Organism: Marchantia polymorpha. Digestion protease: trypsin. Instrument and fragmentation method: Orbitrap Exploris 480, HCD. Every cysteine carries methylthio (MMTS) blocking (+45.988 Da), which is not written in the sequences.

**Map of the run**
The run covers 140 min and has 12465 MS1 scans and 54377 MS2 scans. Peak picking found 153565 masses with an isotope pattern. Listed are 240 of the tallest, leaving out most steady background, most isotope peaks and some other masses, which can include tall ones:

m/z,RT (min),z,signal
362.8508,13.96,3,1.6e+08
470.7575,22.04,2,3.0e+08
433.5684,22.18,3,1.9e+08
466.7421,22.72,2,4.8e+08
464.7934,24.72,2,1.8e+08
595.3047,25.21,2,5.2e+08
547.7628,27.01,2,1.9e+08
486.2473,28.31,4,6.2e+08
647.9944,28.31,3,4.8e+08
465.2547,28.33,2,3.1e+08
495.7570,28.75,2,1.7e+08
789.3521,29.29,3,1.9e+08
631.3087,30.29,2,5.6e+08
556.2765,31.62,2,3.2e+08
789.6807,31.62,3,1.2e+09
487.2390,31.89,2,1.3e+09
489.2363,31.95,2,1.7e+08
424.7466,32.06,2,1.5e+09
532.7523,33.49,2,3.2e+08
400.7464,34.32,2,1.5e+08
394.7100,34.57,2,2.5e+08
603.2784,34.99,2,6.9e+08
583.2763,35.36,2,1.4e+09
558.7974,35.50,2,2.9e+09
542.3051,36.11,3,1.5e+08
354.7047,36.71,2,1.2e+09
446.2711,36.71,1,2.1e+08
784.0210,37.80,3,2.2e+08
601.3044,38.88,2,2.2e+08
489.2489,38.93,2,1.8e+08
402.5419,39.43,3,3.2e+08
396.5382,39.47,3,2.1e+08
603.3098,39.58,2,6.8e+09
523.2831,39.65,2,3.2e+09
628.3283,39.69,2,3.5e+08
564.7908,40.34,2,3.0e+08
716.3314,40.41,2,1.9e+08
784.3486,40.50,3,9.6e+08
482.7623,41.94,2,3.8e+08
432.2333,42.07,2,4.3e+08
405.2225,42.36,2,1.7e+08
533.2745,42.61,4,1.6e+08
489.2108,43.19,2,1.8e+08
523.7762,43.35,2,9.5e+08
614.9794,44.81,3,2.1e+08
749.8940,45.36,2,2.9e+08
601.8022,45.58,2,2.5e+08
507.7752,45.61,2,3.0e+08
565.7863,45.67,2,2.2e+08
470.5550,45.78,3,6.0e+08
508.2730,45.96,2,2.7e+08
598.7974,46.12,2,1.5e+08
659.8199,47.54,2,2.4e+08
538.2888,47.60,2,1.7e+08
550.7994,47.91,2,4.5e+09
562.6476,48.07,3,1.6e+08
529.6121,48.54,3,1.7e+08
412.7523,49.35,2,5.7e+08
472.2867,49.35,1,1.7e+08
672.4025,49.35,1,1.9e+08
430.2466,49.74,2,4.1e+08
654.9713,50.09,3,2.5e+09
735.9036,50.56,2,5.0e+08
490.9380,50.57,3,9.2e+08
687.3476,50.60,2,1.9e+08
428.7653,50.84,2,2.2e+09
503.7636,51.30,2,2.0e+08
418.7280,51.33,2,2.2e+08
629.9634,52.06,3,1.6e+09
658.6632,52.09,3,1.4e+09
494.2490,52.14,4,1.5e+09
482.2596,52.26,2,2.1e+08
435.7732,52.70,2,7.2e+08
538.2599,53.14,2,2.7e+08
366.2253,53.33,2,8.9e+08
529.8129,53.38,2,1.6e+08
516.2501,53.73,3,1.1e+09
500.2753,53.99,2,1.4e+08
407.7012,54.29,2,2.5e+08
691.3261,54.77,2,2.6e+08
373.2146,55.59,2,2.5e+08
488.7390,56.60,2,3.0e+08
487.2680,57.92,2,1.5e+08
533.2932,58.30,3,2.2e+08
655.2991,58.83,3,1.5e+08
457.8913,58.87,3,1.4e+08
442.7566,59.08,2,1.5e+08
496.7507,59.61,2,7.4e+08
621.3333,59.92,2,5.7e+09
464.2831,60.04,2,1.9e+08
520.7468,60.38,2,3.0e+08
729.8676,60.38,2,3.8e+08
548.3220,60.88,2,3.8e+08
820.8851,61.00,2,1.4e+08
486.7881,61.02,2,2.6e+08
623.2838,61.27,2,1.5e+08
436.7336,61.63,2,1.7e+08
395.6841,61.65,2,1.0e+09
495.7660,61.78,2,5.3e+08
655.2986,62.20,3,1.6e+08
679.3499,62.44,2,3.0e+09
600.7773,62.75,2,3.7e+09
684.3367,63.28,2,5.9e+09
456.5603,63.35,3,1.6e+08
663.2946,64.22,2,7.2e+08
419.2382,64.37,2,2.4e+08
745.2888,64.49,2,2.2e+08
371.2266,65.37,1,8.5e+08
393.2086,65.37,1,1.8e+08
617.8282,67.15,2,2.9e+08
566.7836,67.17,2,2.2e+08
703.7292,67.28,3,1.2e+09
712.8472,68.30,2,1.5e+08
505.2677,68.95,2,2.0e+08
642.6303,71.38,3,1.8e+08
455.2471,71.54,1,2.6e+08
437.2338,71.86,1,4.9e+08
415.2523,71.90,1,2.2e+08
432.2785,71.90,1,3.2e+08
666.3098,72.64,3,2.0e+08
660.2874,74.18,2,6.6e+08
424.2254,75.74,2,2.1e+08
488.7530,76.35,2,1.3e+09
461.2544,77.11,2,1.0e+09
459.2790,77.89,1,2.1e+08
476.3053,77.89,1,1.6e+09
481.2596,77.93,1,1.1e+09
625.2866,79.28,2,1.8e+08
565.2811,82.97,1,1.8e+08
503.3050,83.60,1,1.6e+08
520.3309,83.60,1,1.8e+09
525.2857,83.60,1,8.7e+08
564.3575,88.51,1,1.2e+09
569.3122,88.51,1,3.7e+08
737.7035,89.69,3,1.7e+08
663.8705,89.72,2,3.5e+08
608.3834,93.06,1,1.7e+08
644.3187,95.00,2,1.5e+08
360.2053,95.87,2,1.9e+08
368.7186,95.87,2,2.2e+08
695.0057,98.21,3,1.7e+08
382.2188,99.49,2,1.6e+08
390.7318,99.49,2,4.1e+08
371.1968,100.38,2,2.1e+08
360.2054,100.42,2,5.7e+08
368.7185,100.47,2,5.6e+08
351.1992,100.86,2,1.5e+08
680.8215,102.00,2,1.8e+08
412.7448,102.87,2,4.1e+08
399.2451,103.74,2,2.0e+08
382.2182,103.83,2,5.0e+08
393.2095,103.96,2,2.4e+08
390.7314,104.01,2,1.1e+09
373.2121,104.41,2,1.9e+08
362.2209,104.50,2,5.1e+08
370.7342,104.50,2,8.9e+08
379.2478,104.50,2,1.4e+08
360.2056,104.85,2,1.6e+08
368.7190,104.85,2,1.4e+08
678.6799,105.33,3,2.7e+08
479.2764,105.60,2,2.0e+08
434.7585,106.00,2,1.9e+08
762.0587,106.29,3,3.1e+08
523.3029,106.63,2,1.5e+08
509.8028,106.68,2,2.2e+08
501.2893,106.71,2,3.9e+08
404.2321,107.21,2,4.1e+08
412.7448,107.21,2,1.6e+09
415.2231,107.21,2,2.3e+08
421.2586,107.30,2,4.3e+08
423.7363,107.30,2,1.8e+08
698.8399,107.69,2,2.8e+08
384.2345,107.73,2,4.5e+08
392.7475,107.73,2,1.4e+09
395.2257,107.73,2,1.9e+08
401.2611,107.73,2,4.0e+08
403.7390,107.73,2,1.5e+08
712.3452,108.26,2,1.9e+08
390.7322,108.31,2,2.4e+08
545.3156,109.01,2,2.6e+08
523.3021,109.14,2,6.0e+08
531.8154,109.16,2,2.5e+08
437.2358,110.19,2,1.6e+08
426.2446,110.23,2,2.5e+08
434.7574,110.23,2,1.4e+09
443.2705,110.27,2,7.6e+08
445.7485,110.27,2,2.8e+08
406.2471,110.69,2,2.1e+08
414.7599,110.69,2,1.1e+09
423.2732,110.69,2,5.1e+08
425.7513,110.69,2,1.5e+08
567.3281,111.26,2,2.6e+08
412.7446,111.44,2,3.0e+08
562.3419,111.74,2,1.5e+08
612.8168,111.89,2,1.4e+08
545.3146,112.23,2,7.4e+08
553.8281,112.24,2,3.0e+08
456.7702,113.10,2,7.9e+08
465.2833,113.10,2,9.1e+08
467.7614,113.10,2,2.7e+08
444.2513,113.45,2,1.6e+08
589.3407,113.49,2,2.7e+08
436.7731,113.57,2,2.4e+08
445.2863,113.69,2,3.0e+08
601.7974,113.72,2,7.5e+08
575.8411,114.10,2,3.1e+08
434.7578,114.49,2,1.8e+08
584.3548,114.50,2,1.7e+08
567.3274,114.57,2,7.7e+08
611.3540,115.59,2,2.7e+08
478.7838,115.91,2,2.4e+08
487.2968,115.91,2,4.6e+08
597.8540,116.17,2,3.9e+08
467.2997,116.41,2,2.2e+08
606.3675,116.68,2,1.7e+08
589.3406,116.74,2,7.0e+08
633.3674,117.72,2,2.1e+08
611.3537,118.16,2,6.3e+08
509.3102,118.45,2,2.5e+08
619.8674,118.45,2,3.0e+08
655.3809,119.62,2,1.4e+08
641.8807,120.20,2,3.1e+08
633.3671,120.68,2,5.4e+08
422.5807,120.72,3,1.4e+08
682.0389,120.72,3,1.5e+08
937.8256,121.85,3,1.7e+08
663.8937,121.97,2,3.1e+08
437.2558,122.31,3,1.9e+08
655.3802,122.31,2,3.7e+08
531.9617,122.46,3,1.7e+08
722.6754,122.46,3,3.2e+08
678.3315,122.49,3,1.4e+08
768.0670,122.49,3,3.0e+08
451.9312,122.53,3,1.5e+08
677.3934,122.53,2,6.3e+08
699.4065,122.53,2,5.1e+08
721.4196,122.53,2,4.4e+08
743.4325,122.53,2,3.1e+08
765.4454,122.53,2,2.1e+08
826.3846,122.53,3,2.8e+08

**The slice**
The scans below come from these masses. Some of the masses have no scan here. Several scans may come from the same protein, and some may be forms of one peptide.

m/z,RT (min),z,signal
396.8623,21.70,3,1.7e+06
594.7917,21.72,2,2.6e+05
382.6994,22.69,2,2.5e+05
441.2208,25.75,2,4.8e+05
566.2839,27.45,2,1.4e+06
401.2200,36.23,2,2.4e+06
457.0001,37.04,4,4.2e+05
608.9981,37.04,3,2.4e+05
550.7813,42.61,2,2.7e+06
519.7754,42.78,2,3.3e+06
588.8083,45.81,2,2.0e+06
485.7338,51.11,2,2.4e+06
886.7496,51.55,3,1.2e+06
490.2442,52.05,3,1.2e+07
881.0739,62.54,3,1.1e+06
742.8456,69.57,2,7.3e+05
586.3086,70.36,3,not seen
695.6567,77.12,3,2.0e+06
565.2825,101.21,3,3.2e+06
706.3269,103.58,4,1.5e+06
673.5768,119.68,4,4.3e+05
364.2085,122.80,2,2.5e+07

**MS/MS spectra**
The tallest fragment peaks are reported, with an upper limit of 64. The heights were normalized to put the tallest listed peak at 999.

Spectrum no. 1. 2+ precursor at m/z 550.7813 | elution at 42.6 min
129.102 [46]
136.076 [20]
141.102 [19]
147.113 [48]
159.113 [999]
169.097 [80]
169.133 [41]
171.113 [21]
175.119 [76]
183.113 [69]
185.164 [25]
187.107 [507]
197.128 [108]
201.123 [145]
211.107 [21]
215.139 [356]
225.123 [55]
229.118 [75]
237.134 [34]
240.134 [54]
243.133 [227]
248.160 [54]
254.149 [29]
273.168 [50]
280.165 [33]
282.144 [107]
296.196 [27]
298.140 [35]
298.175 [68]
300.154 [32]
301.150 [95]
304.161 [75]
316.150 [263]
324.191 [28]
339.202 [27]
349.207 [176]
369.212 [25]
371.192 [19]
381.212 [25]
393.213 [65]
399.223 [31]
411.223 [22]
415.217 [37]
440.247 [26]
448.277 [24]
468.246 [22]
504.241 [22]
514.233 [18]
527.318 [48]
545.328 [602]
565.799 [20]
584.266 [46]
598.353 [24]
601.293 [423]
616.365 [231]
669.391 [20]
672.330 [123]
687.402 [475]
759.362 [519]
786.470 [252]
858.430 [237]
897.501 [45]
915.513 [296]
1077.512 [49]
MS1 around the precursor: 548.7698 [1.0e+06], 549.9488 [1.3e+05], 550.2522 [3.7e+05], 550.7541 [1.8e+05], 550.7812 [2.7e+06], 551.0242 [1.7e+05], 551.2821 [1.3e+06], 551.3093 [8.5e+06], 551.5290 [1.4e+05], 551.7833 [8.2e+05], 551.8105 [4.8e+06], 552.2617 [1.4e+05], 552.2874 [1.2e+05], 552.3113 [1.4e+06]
Call: ELVSAPAEER (high)
Marked peaks: 759.362 (y7), 601.293 (y5), 215.139 (a2), 858.430 (y8), 243.133 (b2), 672.330 (y6), 301.150 (y5(2+)), 175.119 (y1), 304.161 (y2), 225.123 (b2-H2O), 240.134 (APA internal), 584.266 (y5-NH3), 298.140 (PAE internal), 324.191 (b3-H2O), 411.223 (b4-H2O), 504.241 (y4)
Further peaks fit a co-eluting peptide: SVEVAAPVTTK (2+, m/z 551.31): 147.113 (y1), 187.107 (b2), 248.160 (y2), 316.150 (b3), 349.207 (y3), 415.217 (b4), 448.277 (y4), 545.328 (y5), 616.365 (y6), 687.402 (y7), 786.470 (y8), 915.513 (y9)

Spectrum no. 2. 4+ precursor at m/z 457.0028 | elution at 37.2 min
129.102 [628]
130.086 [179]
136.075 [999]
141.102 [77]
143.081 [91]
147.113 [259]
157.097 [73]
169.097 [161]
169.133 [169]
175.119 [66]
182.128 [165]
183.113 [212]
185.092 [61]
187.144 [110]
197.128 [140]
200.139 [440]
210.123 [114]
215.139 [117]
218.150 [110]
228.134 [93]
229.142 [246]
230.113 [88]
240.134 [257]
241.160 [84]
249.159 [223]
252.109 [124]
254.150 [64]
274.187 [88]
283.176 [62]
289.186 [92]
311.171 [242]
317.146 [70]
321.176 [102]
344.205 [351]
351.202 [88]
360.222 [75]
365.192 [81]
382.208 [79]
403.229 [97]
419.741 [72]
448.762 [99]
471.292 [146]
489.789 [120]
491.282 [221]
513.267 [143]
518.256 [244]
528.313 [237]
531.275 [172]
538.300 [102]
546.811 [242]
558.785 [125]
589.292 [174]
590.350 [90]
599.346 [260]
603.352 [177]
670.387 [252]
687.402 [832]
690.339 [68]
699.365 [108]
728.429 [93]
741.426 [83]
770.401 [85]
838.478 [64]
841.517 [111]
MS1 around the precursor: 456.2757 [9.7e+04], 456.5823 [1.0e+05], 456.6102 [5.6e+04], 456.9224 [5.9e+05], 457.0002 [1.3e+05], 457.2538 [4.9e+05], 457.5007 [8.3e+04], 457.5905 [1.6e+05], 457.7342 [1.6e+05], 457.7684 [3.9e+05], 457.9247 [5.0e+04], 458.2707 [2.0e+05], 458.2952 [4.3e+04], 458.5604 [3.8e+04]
Call: SPSKPVLGTESDRVPGAK (fairly high)
Marked peaks: 129.102 (y1-H2O), 200.139 (y2-H2O), 147.113 (y1), 240.134 (b5-H2O(2+)), 130.086 (y1-NH3), 471.292 (y5), 558.785 (y11(2+)), 218.150 (y2), 382.208 (b4-H2O), 157.097 (a2), 185.092 (b2)
Further peaks fit a co-eluting peptide: LTTQSPAAAAPAAAK (3+, m/z 456.92): 215.139 (b2), 289.186 (y3), 360.222 (y4), 528.313 (y6), 531.275 (b5), 599.346 (y7), 670.387 (y8), 699.365 (b7), 741.426 (y9), 770.401 (b8), 838.478 (y10)

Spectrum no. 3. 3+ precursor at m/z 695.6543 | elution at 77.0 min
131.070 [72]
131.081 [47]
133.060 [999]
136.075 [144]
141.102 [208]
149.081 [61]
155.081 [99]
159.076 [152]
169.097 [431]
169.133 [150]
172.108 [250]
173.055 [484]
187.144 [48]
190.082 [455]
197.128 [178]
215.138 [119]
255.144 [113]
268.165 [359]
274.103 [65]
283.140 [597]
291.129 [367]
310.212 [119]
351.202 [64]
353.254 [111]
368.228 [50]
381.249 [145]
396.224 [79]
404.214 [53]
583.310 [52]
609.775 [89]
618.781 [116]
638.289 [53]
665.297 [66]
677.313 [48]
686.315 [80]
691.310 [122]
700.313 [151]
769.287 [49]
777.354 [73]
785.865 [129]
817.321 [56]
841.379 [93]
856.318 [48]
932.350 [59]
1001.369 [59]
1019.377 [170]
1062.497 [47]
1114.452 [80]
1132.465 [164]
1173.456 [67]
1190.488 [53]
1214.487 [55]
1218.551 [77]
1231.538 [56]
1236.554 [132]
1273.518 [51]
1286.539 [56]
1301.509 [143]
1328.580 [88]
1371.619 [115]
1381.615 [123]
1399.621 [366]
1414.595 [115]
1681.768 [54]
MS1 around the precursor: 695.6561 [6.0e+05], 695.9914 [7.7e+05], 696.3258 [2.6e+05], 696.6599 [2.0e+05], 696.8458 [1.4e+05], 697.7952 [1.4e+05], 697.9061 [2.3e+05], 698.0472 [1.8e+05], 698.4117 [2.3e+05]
Call: unidentified

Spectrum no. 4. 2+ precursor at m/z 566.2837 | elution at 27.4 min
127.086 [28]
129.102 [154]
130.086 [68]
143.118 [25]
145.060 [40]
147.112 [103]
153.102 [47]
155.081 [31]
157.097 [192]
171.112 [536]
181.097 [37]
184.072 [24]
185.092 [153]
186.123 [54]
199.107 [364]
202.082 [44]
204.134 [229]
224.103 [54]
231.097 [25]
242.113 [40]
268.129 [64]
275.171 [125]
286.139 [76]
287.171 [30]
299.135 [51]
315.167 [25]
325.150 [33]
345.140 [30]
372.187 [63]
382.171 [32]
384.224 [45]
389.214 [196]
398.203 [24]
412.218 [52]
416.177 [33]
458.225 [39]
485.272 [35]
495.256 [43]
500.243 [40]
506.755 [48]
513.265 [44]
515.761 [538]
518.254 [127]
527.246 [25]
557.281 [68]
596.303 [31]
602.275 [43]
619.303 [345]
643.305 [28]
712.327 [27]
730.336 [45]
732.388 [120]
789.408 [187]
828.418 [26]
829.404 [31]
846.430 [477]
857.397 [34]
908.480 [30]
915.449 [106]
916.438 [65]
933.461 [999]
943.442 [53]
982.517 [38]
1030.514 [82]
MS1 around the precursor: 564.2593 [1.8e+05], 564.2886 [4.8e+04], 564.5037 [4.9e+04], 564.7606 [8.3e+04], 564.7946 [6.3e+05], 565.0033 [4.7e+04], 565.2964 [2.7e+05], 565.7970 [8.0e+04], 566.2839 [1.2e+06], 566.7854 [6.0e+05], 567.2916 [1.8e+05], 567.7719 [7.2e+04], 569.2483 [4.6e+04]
Call: TPSGGLTENAGK (high)
Marked peaks: 933.461 (y10), 515.761 (y11(2+)), 171.112 (a2), 846.430 (y9), 199.107 (b2), 619.303 (y6), 204.134 (y2), 389.214 (y4), 157.097 (PS-CO internal), 789.408 (y8), 129.102 (y1-H2O), 185.092 (PS internal), 518.254 (y5), 275.171 (y3), 732.388 (y7), 915.449 (y10-H2O), 147.112 (y1), 1030.514 (y11), 286.139 (b3), 557.281 (prec-H2O(2+)), 130.086 (y1-NH3), 916.438 (y10-NH3), 268.129 (b3-H2O), 372.187 (y4-NH3), 186.123 (y2-H2O), 224.103 (PSG-H2O internal), 412.218 (PSGGL internal), 299.135 (PSGG internal), 506.755 (y11-H2O(2+)), 202.082 (SGG internal), 513.265 (b6), 602.275 (y6-NH3), 495.256 (b6-H2O), 145.060 (SG internal), 500.243 (y5-H2O), 242.113 (PSG internal), 458.225 (y10-H2O(2+)), 181.097 (b2-H2O), 485.272 (a6), 857.397 (b9), 325.150 (b4-H2O), 416.177 (TENA internal), 382.171 (b5-H2O), 596.303 (b7-H2O), 829.404 (y9-NH3), 345.140 (TEN internal), 828.418 (y9-H2O), 231.097 (TE internal), 315.167 (SGGL internal), 184.072 (SGG-H2O internal)

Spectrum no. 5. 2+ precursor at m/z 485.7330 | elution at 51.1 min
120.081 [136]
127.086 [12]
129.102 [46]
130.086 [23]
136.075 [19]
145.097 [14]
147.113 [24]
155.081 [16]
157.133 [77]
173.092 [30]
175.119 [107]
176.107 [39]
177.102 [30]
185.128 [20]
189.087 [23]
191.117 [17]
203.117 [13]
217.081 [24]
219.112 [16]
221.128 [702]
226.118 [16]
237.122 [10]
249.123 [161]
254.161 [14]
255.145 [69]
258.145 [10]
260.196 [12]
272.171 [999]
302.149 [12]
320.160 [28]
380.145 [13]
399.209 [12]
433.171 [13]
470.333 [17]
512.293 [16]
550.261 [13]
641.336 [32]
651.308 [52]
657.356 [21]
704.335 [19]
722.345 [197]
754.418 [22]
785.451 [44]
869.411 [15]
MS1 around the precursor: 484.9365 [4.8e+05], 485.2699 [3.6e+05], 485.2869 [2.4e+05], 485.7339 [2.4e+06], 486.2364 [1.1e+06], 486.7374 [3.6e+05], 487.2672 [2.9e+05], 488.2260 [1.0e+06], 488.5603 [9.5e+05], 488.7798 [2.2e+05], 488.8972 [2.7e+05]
Call: TFATYDPR (high)
Marked peaks: 272.171 (y2), 221.128 (a2), 722.345 (y6), 249.123 (b2), 120.081 (immonium F), 175.119 (y1), 255.145 (y2-NH3), 651.308 (y5), 173.092 (AT internal), 320.160 (b3), 704.335 (y6-H2O), 136.075 (immonium Y), 191.117 (FA-CO internal), 219.112 (FA internal), 155.081 (AT-H2O internal), 869.411 (y7), 145.097 (AT-CO internal), 254.161 (y2-H2O), 550.261 (y4), 380.145 (TYD internal), 302.149 (b3-H2O)

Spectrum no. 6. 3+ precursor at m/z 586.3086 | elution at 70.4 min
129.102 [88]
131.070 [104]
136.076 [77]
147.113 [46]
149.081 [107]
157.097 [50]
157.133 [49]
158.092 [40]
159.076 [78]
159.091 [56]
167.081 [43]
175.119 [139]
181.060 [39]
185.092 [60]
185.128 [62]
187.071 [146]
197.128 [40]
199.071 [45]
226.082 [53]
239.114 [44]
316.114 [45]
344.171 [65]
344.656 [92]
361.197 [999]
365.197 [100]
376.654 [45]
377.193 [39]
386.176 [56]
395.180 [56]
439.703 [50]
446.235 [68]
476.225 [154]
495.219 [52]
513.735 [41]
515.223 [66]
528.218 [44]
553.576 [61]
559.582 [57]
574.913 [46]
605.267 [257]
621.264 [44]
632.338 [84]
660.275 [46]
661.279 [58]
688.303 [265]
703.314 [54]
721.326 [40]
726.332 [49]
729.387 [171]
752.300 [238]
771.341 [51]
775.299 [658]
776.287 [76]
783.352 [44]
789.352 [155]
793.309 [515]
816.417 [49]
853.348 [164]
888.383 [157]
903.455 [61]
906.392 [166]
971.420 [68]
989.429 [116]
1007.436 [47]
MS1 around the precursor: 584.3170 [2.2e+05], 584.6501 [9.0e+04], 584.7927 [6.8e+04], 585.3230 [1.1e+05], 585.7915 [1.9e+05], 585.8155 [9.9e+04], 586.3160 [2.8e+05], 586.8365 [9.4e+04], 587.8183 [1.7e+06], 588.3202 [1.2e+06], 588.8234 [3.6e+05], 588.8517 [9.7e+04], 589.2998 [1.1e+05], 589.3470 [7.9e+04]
Call: LAIEGVN[Deamidated]GVSSPSVNANK (medium); else LAIEGVNGVSSPSVNANK as its M+1 isotope (very low)
The extra dalton could be deamidation or an isotope peak.
Marked peaks for the first candidate: 729.387 (y7), 365.197 (y7(2+)), 129.102 (y1-H2O), 632.338 (y6), 446.235 (y4), 185.128 (b2), 903.455 (y9), 157.133 (a2), 816.417 (y8), 147.113 (y1)

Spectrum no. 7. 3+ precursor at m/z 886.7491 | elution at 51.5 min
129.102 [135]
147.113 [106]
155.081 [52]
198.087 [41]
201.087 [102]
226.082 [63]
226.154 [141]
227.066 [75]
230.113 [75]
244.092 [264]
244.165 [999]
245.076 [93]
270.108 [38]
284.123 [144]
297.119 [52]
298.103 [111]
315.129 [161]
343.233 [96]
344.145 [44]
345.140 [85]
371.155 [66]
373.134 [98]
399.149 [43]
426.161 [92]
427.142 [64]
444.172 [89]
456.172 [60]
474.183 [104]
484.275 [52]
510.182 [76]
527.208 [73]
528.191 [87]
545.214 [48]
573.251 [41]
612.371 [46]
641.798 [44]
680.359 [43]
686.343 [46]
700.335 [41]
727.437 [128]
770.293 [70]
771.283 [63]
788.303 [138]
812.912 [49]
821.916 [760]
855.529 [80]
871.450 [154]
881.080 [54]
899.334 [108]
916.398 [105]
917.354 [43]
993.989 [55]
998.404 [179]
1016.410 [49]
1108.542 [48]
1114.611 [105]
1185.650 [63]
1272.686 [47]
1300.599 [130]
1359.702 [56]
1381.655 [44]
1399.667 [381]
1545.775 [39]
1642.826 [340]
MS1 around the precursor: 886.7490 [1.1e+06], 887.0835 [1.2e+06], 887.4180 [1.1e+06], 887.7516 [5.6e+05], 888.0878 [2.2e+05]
Call: QDAETQDEVPGESSAGSDKPSTVVPK (high)
Marked peaks: 244.165 (y2), 821.916 (y17(2+)), 1642.826 (y17), 244.092 (b2), 998.404 (b9-H2O), 315.129 (b3), 871.450 (y18(2+)), 284.123 (PGE internal), 226.154 (y2-H2O), 788.303 (b7), 129.102 (y1-H2O), 727.437 (y7), 298.103 (b3-NH3), 899.334 (b8-H2O), 147.113 (y1), 1114.611 (y11), 474.183 (ETQD internal), 201.087 (AE internal), 373.134 (QDE internal), 343.233 (y3), 245.076 (DE internal), 426.161 (b4-H2O), 444.172 (b4), 528.191 (b5-NH3), 345.140 (TQD internal), 855.529 (y8), 227.066 (b2-NH3), 230.113 (TQ internal), 527.208 (b5-H2O), 770.293 (b7-H2O), 371.155 (PGES internal), 427.142 (b4-NH3), 226.082 (b2-H2O), 1185.650 (y12), 771.283 (b7-NH3), 1359.702 (y14), 881.080 (prec-NH3(3+)), 297.119 (b3-H2O), 484.275 (PSTVV internal), 155.081 (PG internal), 812.912 (y17-H2O(2+)), 1016.410 (b9), 545.214 (b5), 1272.686 (y13), 612.371 (y6-H2O), 344.145 (DEV internal), 680.359 (y14(2+)), 917.354 (b8), 1545.775 (y16)

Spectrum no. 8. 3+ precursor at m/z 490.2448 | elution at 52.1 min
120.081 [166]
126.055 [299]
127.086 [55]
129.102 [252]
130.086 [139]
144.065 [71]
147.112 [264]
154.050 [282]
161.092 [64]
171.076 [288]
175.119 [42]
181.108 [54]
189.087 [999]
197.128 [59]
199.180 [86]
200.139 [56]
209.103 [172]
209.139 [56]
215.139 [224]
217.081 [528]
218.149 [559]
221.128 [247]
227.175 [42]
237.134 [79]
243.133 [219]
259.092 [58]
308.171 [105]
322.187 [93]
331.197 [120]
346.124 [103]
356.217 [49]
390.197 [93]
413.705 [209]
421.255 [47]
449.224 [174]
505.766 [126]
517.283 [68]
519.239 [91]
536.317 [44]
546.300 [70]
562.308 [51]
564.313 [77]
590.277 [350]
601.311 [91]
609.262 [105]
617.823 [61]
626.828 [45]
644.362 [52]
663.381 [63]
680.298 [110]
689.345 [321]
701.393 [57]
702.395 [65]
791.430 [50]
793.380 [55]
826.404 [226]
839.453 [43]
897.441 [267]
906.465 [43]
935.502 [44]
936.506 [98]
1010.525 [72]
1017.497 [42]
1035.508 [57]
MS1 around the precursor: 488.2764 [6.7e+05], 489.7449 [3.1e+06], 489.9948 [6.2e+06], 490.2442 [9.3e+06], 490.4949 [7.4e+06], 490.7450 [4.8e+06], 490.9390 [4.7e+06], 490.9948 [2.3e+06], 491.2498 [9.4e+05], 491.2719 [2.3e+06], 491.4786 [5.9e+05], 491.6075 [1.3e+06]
Call: SEELIAHVAEGDAK (high)
Marked peaks: 189.087 (a2), 218.149 (y2), 217.081 (b2), 590.277 (y6), 689.345 (y7), 897.441 (y9), 147.112 (y1), 129.102 (y1-H2O), 826.404 (y8), 215.139 (EL-CO internal), 243.133 (EL internal), 413.705 (y8(2+)), 449.224 (y9(2+)), 209.103 (AH internal), 130.086 (y1-NH3), 505.766 (y10(2+)), 308.171 (AHV internal), 346.124 (b3), 390.197 (y4), 322.187 (IAH internal), 519.239 (y5), 199.180 (LI-CO internal), 237.134 (HV internal), 1010.525 (y10), 617.823 (y12-H2O(2+)), 259.092 (EE internal), 209.139 (HV-CO internal), 200.139 (y2-H2O), 181.108 (AH-CO internal), 562.308 (y11(2+)), 356.217 (ELI internal), 421.255 (IAHV internal), 626.828 (y12(2+)), 227.175 (LI internal)

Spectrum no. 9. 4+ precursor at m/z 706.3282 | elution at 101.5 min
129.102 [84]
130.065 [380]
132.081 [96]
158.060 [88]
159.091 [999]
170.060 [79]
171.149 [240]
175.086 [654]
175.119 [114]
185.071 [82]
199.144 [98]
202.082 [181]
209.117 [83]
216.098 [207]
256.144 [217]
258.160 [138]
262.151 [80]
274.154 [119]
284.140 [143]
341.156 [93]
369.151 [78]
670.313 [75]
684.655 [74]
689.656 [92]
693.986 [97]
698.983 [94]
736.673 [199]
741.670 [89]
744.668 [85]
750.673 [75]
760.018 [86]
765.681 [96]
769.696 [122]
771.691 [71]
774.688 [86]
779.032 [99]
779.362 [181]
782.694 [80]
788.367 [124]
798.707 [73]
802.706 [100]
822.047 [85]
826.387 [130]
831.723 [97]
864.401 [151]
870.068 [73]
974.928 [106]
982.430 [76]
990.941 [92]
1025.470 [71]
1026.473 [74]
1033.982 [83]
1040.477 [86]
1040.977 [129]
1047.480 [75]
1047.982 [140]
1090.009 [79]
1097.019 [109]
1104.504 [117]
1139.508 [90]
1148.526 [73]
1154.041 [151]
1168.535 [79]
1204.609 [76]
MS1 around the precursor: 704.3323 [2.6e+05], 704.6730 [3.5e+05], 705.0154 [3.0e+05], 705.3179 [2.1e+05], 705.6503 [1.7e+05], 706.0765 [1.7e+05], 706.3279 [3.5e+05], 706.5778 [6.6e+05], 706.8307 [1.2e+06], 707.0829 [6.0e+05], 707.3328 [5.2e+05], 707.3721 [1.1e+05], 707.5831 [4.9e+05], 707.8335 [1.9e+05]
Call: no confident match

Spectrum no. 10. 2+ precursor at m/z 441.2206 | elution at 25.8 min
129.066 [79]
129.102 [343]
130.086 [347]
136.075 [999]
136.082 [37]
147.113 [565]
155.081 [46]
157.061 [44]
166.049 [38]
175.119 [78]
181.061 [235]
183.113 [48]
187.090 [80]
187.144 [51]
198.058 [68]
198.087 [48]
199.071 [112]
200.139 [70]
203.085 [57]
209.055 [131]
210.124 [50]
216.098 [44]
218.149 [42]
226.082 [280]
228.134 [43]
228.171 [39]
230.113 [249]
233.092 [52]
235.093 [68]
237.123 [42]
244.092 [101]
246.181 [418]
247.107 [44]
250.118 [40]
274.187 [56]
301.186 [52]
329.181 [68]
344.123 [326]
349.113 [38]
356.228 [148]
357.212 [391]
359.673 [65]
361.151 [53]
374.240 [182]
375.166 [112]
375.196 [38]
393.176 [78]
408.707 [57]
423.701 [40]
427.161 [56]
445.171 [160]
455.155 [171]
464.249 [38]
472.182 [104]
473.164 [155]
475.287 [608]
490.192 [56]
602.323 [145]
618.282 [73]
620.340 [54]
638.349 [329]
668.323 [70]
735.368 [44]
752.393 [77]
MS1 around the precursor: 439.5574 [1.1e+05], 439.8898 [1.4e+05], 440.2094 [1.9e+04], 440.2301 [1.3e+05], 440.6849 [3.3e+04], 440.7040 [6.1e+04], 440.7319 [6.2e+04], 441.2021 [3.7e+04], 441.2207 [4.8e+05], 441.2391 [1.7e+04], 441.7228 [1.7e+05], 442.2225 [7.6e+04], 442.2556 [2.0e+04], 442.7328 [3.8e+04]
Call: ENYTQVK (high)
Marked peaks: 136.075 (immonium Y), 475.287 (y4), 147.113 (y1), 246.181 (y2), 357.212 (y3-NH3), 130.086 (y1-NH3), 129.102 (y1-H2O), 638.349 (y5), 226.082 (b2-H2O), 230.113 (TQ internal), 374.240 (y3), 356.228 (y3-H2O), 375.166 (YTQ-H2O internal), 244.092 (b2), 393.176 (YTQ internal), 752.393 (y6), 200.139 (QV-CO internal), 329.181 (TQV internal), 490.192 (b4-H2O), 620.340 (y5-H2O), 735.368 (y6-NH3), 216.098 (a2), 228.134 (QV internal), 228.171 (y2-H2O)

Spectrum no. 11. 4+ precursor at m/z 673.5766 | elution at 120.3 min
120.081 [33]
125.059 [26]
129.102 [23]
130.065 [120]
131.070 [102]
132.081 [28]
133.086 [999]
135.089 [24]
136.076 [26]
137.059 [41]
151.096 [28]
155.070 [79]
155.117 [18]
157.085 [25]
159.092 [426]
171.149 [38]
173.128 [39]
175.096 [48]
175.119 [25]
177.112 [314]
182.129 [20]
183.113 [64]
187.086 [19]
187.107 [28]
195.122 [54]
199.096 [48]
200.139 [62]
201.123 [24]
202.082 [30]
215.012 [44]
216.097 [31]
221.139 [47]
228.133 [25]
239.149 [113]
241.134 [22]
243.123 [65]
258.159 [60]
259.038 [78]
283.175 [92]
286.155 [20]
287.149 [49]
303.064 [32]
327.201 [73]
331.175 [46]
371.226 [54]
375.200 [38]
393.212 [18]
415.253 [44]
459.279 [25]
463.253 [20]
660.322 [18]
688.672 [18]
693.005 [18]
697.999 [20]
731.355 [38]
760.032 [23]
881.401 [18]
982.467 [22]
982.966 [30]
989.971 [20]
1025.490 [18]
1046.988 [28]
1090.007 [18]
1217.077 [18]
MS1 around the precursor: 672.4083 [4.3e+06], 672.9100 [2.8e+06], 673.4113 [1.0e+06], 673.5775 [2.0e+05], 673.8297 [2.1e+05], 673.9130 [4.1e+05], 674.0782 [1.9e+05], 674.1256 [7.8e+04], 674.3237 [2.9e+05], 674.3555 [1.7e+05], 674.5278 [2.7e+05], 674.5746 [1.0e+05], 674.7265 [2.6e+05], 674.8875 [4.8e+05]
Call: unknown

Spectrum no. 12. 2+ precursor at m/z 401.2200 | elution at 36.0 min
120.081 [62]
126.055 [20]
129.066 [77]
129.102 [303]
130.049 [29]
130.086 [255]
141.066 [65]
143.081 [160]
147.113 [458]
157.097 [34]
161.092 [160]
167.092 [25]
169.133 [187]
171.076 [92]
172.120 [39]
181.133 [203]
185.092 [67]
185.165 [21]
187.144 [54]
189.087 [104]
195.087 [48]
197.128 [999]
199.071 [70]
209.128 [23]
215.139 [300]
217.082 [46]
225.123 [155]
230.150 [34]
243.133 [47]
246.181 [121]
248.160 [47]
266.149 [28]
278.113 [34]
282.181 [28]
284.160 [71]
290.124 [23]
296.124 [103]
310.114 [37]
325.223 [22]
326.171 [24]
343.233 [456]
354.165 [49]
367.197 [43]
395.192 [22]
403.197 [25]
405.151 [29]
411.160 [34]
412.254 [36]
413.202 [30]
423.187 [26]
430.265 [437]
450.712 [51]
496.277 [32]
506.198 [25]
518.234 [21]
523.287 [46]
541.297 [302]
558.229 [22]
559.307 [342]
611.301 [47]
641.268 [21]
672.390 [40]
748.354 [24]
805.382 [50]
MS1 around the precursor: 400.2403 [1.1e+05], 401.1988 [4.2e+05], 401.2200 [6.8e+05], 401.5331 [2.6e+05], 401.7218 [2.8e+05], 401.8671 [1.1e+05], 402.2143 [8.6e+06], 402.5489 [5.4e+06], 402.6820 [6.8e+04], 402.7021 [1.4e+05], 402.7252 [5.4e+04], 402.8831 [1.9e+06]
Call: ELESPVK (high)
Marked peaks: 197.128 (PV internal), 147.113 (y1), 343.233 (y3), 430.265 (y4), 559.307 (y5), 129.102 (y1-H2O), 541.297 (y5-H2O), 215.139 (a2), 130.086 (y1-NH3), 169.133 (PV-CO internal), 225.123 (b2-H2O), 246.181 (y2), 189.087 (ES-CO internal), 284.160 (SPV internal), 199.071 (ES-H2O internal), 185.092 (SP internal), 354.165 (b3-H2O), 243.133 (b2), 217.082 (ES internal), 672.390 (y6), 412.254 (y4-H2O), 157.097 (SP-CO internal), 413.202 (ESPV internal), 266.149 (SPV-H2O internal), 325.223 (y3-H2O)

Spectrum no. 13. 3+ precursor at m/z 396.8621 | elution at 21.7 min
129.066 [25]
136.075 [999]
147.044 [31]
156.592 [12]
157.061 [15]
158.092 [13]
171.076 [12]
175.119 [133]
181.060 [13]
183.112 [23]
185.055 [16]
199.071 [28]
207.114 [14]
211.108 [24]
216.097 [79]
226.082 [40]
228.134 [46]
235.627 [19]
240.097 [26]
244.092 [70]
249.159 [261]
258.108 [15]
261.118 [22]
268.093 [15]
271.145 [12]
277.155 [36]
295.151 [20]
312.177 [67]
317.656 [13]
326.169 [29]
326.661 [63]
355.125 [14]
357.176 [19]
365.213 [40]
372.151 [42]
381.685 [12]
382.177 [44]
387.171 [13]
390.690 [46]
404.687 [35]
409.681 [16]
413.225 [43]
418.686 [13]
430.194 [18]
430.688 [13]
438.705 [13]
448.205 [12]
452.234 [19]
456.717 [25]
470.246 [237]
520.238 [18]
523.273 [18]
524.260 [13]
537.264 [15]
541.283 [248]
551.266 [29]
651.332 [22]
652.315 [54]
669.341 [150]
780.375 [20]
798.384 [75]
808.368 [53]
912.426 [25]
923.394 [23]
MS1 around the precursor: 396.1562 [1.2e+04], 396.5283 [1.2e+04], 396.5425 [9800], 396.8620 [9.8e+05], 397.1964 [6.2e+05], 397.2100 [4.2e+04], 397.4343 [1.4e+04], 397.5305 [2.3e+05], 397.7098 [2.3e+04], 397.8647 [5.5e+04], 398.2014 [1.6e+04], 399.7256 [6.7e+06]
Call: YLNEQAGTHR (high)
Marked peaks: 136.075 (immonium Y), 249.159 (a2), 541.283 (y5), 470.246 (y4), 669.341 (y6), 175.119 (y1), 216.097 (NE-CO internal), 798.384 (y7), 244.092 (NE internal), 312.177 (y2), 326.661 (y6-NH3(2+)), 652.315 (y6-NH3), 390.690 (y7-H2O(2+)), 228.134 (LN internal), 413.225 (y3), 372.151 (NEQ internal), 226.082 (NE-H2O internal), 277.155 (b2), 326.169 (y6-H2O(2+)), 240.097 (EQ-H2O internal), 129.066 (AG internal), 456.717 (y8(2+)), 912.426 (y8), 651.332 (y6-H2O), 780.375 (y7-H2O), 295.151 (y2-NH3), 357.176 (LNE internal), 452.234 (y4-H2O), 235.627 (y4(2+)), 520.238 (b4), 523.273 (y5-H2O), 258.108 (EQ internal), 207.114 (y3(2+)), 158.092 (y1-NH3), 524.260 (y5-NH3), 156.592 (y2(2+)), 448.205 (y8-NH3(2+)), 271.145 (y5(2+))

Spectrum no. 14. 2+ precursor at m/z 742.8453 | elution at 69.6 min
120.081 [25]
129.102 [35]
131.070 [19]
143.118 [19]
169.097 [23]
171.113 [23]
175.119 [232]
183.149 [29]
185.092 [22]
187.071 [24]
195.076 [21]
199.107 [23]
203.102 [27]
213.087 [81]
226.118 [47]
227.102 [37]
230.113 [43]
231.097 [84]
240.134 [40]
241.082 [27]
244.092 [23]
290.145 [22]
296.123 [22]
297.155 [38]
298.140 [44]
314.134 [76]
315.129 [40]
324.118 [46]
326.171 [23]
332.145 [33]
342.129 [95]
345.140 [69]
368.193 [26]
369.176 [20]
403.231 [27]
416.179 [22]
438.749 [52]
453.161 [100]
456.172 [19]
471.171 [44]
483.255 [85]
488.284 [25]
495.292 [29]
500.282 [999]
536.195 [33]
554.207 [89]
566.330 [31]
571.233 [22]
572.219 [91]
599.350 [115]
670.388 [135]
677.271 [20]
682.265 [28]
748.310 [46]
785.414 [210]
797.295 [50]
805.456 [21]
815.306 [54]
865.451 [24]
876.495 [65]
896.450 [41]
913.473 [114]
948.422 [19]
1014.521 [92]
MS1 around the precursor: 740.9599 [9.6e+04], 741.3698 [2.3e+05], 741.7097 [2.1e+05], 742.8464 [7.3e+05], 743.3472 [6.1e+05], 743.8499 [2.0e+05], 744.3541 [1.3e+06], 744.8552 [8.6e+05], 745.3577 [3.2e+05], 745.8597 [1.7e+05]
Call: [Gln->pyro-Glu]-QETETQDAVPLDR (high)
Marked peaks: 500.282 (y4), 175.119 (y1), 785.414 (y7), 670.388 (y6), 599.350 (y5), 913.473 (y8), 453.161 (b4-H2O), 342.129 (b3), 1014.521 (y9), 572.219 (b5), 554.207 (b5-H2O), 483.255 (y4-NH3), 231.097 (ET internal), 213.087 (a2), 314.134 (a3), 345.140 (TQD internal), 815.306 (b7), 797.295 (b7-H2O), 324.118 (b3-H2O), 471.171 (b4), 230.113 (TQ internal), 896.450 (y8-NH3), 315.129 (QDA internal), 332.145 (TET internal), 682.265 (b6-H2O), 203.102 (ET-CO internal), 403.231 (y3), 241.082 (b2), 187.071 (DA internal), 171.113 (AV internal), 244.092 (QD internal), 326.171 (PLD internal), 290.145 (y2), 416.179 (TQDA internal), 143.118 (AV-CO internal)

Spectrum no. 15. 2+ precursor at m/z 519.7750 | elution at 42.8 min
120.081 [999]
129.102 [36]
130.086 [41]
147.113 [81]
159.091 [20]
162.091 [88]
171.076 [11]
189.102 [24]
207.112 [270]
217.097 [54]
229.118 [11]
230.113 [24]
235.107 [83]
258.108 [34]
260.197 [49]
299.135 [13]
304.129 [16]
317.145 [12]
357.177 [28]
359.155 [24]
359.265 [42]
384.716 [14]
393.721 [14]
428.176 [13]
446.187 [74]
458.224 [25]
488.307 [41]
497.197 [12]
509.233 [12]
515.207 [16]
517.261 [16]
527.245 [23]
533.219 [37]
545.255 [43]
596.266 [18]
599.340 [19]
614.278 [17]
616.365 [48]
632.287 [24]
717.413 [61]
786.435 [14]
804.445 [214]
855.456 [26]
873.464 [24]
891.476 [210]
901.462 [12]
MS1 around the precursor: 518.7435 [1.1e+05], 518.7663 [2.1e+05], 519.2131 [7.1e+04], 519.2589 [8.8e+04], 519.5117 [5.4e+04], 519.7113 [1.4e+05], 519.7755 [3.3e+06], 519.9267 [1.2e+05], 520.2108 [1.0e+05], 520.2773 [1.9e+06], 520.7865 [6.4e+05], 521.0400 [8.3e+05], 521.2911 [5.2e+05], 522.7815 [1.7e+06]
Call: FSSTQEVIK (high)
Marked peaks: 120.081 (immonium F), 207.112 (a2), 804.445 (y7), 891.476 (y8), 235.107 (b2), 147.113 (y1), 446.187 (STQE internal), 717.413 (y6), 217.097 (b2-H2O), 260.197 (y2), 616.365 (y5), 359.265 (y3), 488.307 (y4), 130.086 (y1-NH3), 129.102 (y1-H2O), 258.108 (QE internal), 357.177 (QEV internal), 458.224 (TQEV internal), 873.464 (y8-H2O), 230.113 (TQ internal), 359.155 (TQE internal), 599.340 (y5-NH3), 304.129 (b3-H2O), 393.721 (y7-H2O(2+)), 786.435 (y7-H2O), 299.135 (STQ-H2O internal), 317.145 (STQ internal), 229.118 (EV internal)

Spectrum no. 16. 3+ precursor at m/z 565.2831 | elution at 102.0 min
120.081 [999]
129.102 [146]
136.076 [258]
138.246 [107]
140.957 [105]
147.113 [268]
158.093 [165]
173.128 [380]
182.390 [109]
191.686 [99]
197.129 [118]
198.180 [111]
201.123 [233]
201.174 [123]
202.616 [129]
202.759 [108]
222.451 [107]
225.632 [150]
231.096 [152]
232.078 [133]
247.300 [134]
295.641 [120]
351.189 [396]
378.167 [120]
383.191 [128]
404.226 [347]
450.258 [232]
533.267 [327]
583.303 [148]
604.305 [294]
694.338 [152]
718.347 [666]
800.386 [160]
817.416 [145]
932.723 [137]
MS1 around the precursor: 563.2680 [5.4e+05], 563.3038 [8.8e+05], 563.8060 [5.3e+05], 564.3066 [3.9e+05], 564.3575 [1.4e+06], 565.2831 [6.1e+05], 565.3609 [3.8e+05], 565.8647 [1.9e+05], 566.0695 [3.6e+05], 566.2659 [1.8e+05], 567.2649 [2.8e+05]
Call: TVDALTEFVNAEAGTR (fairly high)
Marked peaks: 120.081 (immonium F), 718.347 (y7), 173.128 (a2), 404.226 (y4), 533.267 (y5), 604.305 (y6), 201.123 (b2), 158.093 (y1-NH3), 800.386 (y8-NH3), 231.096 (TE internal), 583.303 (b6-H2O), 817.416 (y8), 202.616 (y4(2+)), 378.167 (TEF internal)

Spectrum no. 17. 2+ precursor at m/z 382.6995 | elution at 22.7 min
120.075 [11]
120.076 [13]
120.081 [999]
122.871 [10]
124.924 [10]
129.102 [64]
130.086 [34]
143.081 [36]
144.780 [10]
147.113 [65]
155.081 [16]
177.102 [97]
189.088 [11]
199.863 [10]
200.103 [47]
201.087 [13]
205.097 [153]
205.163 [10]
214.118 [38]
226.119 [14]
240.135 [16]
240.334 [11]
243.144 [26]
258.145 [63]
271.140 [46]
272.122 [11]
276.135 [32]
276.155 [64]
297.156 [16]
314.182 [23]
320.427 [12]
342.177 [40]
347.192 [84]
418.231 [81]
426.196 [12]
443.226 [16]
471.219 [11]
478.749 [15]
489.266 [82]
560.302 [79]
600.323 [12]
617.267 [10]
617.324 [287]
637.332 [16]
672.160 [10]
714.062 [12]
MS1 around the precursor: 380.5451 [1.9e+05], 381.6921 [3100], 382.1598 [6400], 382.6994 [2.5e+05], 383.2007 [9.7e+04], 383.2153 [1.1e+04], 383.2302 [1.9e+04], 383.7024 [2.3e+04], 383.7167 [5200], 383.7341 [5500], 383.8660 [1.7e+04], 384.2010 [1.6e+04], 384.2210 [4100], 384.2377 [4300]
Call: FGAAAAEK (high)
Marked peaks: 120.081 (immonium F), 617.324 (y7), 205.097 (b2), 177.102 (a2), 347.192 (y3), 489.266 (y5), 418.231 (y4), 560.302 (y6), 147.113 (y1), 129.102 (y1-H2O), 276.155 (y2), 258.145 (y2-H2O), 200.103 (GAA internal), 271.140 (GAAA internal), 214.118 (AAA internal), 143.081 (AA internal), 130.086 (y1-NH3), 276.135 (b3), 201.087 (AE internal), 272.122 (AAE internal)

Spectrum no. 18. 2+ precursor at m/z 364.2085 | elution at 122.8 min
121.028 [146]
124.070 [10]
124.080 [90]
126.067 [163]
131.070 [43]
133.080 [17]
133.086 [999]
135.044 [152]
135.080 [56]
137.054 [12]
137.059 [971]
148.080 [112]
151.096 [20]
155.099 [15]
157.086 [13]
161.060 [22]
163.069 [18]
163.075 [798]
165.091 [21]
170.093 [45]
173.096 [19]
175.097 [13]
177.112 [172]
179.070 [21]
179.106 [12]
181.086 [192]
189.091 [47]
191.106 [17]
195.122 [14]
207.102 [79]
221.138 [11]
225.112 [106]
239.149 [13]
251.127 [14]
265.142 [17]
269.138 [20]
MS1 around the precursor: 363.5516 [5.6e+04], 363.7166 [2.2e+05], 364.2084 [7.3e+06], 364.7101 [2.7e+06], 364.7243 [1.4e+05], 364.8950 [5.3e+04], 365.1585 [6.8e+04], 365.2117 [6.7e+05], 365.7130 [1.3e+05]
Call: no confident match

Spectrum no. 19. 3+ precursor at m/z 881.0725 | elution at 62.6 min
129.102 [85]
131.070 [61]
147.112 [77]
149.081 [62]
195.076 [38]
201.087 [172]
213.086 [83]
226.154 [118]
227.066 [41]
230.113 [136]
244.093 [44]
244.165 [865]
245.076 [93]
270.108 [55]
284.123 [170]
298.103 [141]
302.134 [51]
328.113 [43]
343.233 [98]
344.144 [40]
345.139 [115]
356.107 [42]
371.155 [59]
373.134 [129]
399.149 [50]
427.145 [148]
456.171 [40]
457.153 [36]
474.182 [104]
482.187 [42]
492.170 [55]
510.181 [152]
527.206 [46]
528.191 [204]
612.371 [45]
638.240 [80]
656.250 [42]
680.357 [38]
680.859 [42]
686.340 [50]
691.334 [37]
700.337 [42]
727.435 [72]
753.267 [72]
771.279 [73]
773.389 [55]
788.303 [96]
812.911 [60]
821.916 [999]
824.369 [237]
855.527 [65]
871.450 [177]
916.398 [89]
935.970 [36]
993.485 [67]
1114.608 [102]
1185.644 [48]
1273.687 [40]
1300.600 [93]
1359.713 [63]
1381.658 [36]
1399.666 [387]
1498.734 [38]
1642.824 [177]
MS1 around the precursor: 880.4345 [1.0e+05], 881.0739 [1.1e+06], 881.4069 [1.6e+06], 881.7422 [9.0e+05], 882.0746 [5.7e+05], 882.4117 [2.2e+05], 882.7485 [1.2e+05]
Against scan 7, the neutral mass is about 17.03 Da lighter. Recurring here: scan 7's y8, y11, y12, y14, y14(2+), y17, y17(2+) and y18(2+). Moved by the same mass: that scan's b2 to 227.066, b3 to 298.103, b4 to 427.145, b5 to 528.191, b7 to 771.279.
Call: [Gln->pyro-Glu]-QDAETQDEVPGESSAGSDKPSTVVPK (high)
Marked peaks: 821.916 (y17(2+)), 244.165 (y2), 528.191 (b5), 871.450 (y18(2+)), 1642.824 (y17), 201.087 (AE internal), 284.123 (PGE internal), 510.181 (b5-H2O), 427.145 (b4), 298.103 (b3), 230.113 (TQ internal), 373.134 (QDE internal), 226.154 (y2-H2O), 345.139 (TQD internal), 474.182 (ETQD internal), 1114.608 (y11), 343.233 (y3), 245.076 (DE internal), 129.102 (y1-H2O), 638.240 (b6-H2O), 147.112 (y1), 771.279 (b7), 727.435 (y7), 753.267 (b7-H2O), 993.485 (y20(2+)), 855.527 (y8), 1359.713 (y14), 812.911 (y17-H2O(2+)), 371.155 (PGES internal), 270.108 (a3), 773.389 (y16(2+)), 302.134 (AET internal), 399.149 (a4), 1185.644 (y12), 612.371 (y6-H2O), 244.093 (QD internal), 656.250 (b6), 680.859 (y14(2+)+i), 227.066 (b2), 344.144 (DEV internal), 680.357 (y14(2+)), 935.970 (y19(2+))

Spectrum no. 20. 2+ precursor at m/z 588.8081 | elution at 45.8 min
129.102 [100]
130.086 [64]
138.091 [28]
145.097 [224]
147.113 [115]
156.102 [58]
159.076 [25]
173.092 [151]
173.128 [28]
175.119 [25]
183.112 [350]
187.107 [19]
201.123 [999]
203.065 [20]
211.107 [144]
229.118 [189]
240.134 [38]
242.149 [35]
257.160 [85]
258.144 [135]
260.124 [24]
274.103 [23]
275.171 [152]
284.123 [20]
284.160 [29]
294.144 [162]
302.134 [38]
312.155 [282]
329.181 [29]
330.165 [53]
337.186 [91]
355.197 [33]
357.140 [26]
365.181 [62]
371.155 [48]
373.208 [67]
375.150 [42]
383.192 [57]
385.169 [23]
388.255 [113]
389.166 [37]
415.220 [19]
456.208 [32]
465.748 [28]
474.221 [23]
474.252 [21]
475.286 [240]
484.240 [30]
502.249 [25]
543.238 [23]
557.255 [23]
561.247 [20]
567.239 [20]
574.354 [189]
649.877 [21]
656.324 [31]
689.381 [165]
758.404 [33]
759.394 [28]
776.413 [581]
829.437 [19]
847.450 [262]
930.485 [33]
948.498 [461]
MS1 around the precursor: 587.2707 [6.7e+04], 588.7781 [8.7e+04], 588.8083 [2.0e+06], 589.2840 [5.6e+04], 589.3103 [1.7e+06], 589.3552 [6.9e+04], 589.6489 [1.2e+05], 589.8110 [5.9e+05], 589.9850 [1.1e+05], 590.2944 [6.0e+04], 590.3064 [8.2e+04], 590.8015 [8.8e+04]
Call: EVTASDVSLQK (high)
Marked peaks: 201.123 (a2), 776.413 (y7), 948.498 (y9), 312.155 (b3-H2O), 847.450 (y8), 475.286 (y4), 145.097 (TA-CO internal), 229.118 (b2), 574.354 (y5), 689.381 (y6), 275.171 (y2), 173.092 (TA internal), 211.107 (b2-H2O), 258.144 (y2-NH3), 147.113 (y1), 388.255 (y3), 129.102 (y1-H2O), 257.160 (y2-H2O), 130.086 (y1-NH3), 383.192 (b4-H2O), 330.165 (b3), 375.150 (TASD internal), 302.134 (SDV internal), 389.166 (SDVS internal), 242.149 (LQ internal), 930.485 (y9-H2O), 758.404 (y7-H2O), 329.181 (SLQ internal), 465.748 (y9-H2O(2+)), 159.076 (AS internal), 260.124 (TAS internal), 274.103 (ASD internal), 284.123 (SDV-H2O internal), 203.065 (SD internal), 187.107 (VS internal), 415.220 (y8-H2O(2+)), 829.437 (y8-H2O)

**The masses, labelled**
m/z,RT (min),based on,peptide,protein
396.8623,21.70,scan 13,YLNEQAGTHR,protein disulfide-isomerase (A0A176WRD3)
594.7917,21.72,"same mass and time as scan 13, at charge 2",YLNEQAGTHR,protein disulfide-isomerase (A0A176WRD3)
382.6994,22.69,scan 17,FGAAAAEK,Aldehyde dehydrogenase domain-containing protein (A0A176W9A7)
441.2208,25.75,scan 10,ENYTQVK,Aldehyde dehydrogenase domain-containing protein (A0A176W9A7)
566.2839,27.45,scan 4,TPSGGLTENAGK,protein disulfide-isomerase (A0A176WRD3)
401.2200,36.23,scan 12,ELESPVK,Aldehyde dehydrogenase domain-containing protein (A0A176W9A7)
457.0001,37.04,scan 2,SPSKPVLGTESDRVPGAK,VPS9 domain-containing protein (A0A176WQ45)
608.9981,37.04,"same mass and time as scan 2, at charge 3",SPSKPVLGTESDRVPGAK,VPS9 domain-containing protein (A0A176WQ45)
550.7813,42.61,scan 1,ELVSAPAEER,protein disulfide-isomerase (A0A176WRD3)
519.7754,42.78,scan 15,FSSTQEVIK,Aldehyde dehydrogenase domain-containing protein (A0A176W9A7)
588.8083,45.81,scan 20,EVTASDVSLQK,VPS9 domain-containing protein (A0A176WQ45)
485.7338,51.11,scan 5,TFATYDPR,Aldehyde dehydrogenase domain-containing protein (A0A176W9A7)
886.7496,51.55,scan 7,QDAETQDEVPGESSAGSDKPSTVVPK,VPS9 domain-containing protein (A0A176WQ45)
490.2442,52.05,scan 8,SEELIAHVAEGDAK,Aldehyde dehydrogenase domain-containing protein (A0A176W9A7)
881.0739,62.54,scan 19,[Gln->pyro-Glu]-QDAETQDEVPGESSAGSDKPSTVVPK,VPS9 domain-containing protein (A0A176WQ45)
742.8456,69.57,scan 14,[Gln->pyro-Glu]-QETETQDAVPLDR,VPS9 domain-containing protein (A0A176WQ45)
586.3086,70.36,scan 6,LAIEGVN[Deamidated]GVSSPSVNANK (uncertain),VPS9 domain-containing protein (A0A176WQ45)
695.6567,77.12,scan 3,unknown,-
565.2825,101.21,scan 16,TVDALTEFVNAEAGTR,protein disulfide-isomerase (A0A176WRD3)
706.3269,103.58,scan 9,unknown,-
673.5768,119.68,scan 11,unknown,-
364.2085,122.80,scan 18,unknown,-

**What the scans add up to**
- Scans 1, 4, 13 and 16: 4 peptides of protein disulfide-isomerase (AXG93_763s1270, A0A176WRD3). These scans cover residues 122-137, 248-269 and 279-288 of its 365 residues.
- Scans 2, 6, 7, 14, 19 and 20: 5 peptides of VPS9 domain-containing protein (AXG93_4875s1520, A0A176WQ45). These scans cover residues 267-295, 299-316 and 415-453 of its 605 residues.
- Scans 5, 8, 10, 12, 15 and 17: 6 peptides of Aldehyde dehydrogenase domain-containing protein (AXG93_3825s1230, A0A176W9A7). These scans cover residues 52-66, 90-111, 463-471 and 536-542 of its 554 residues.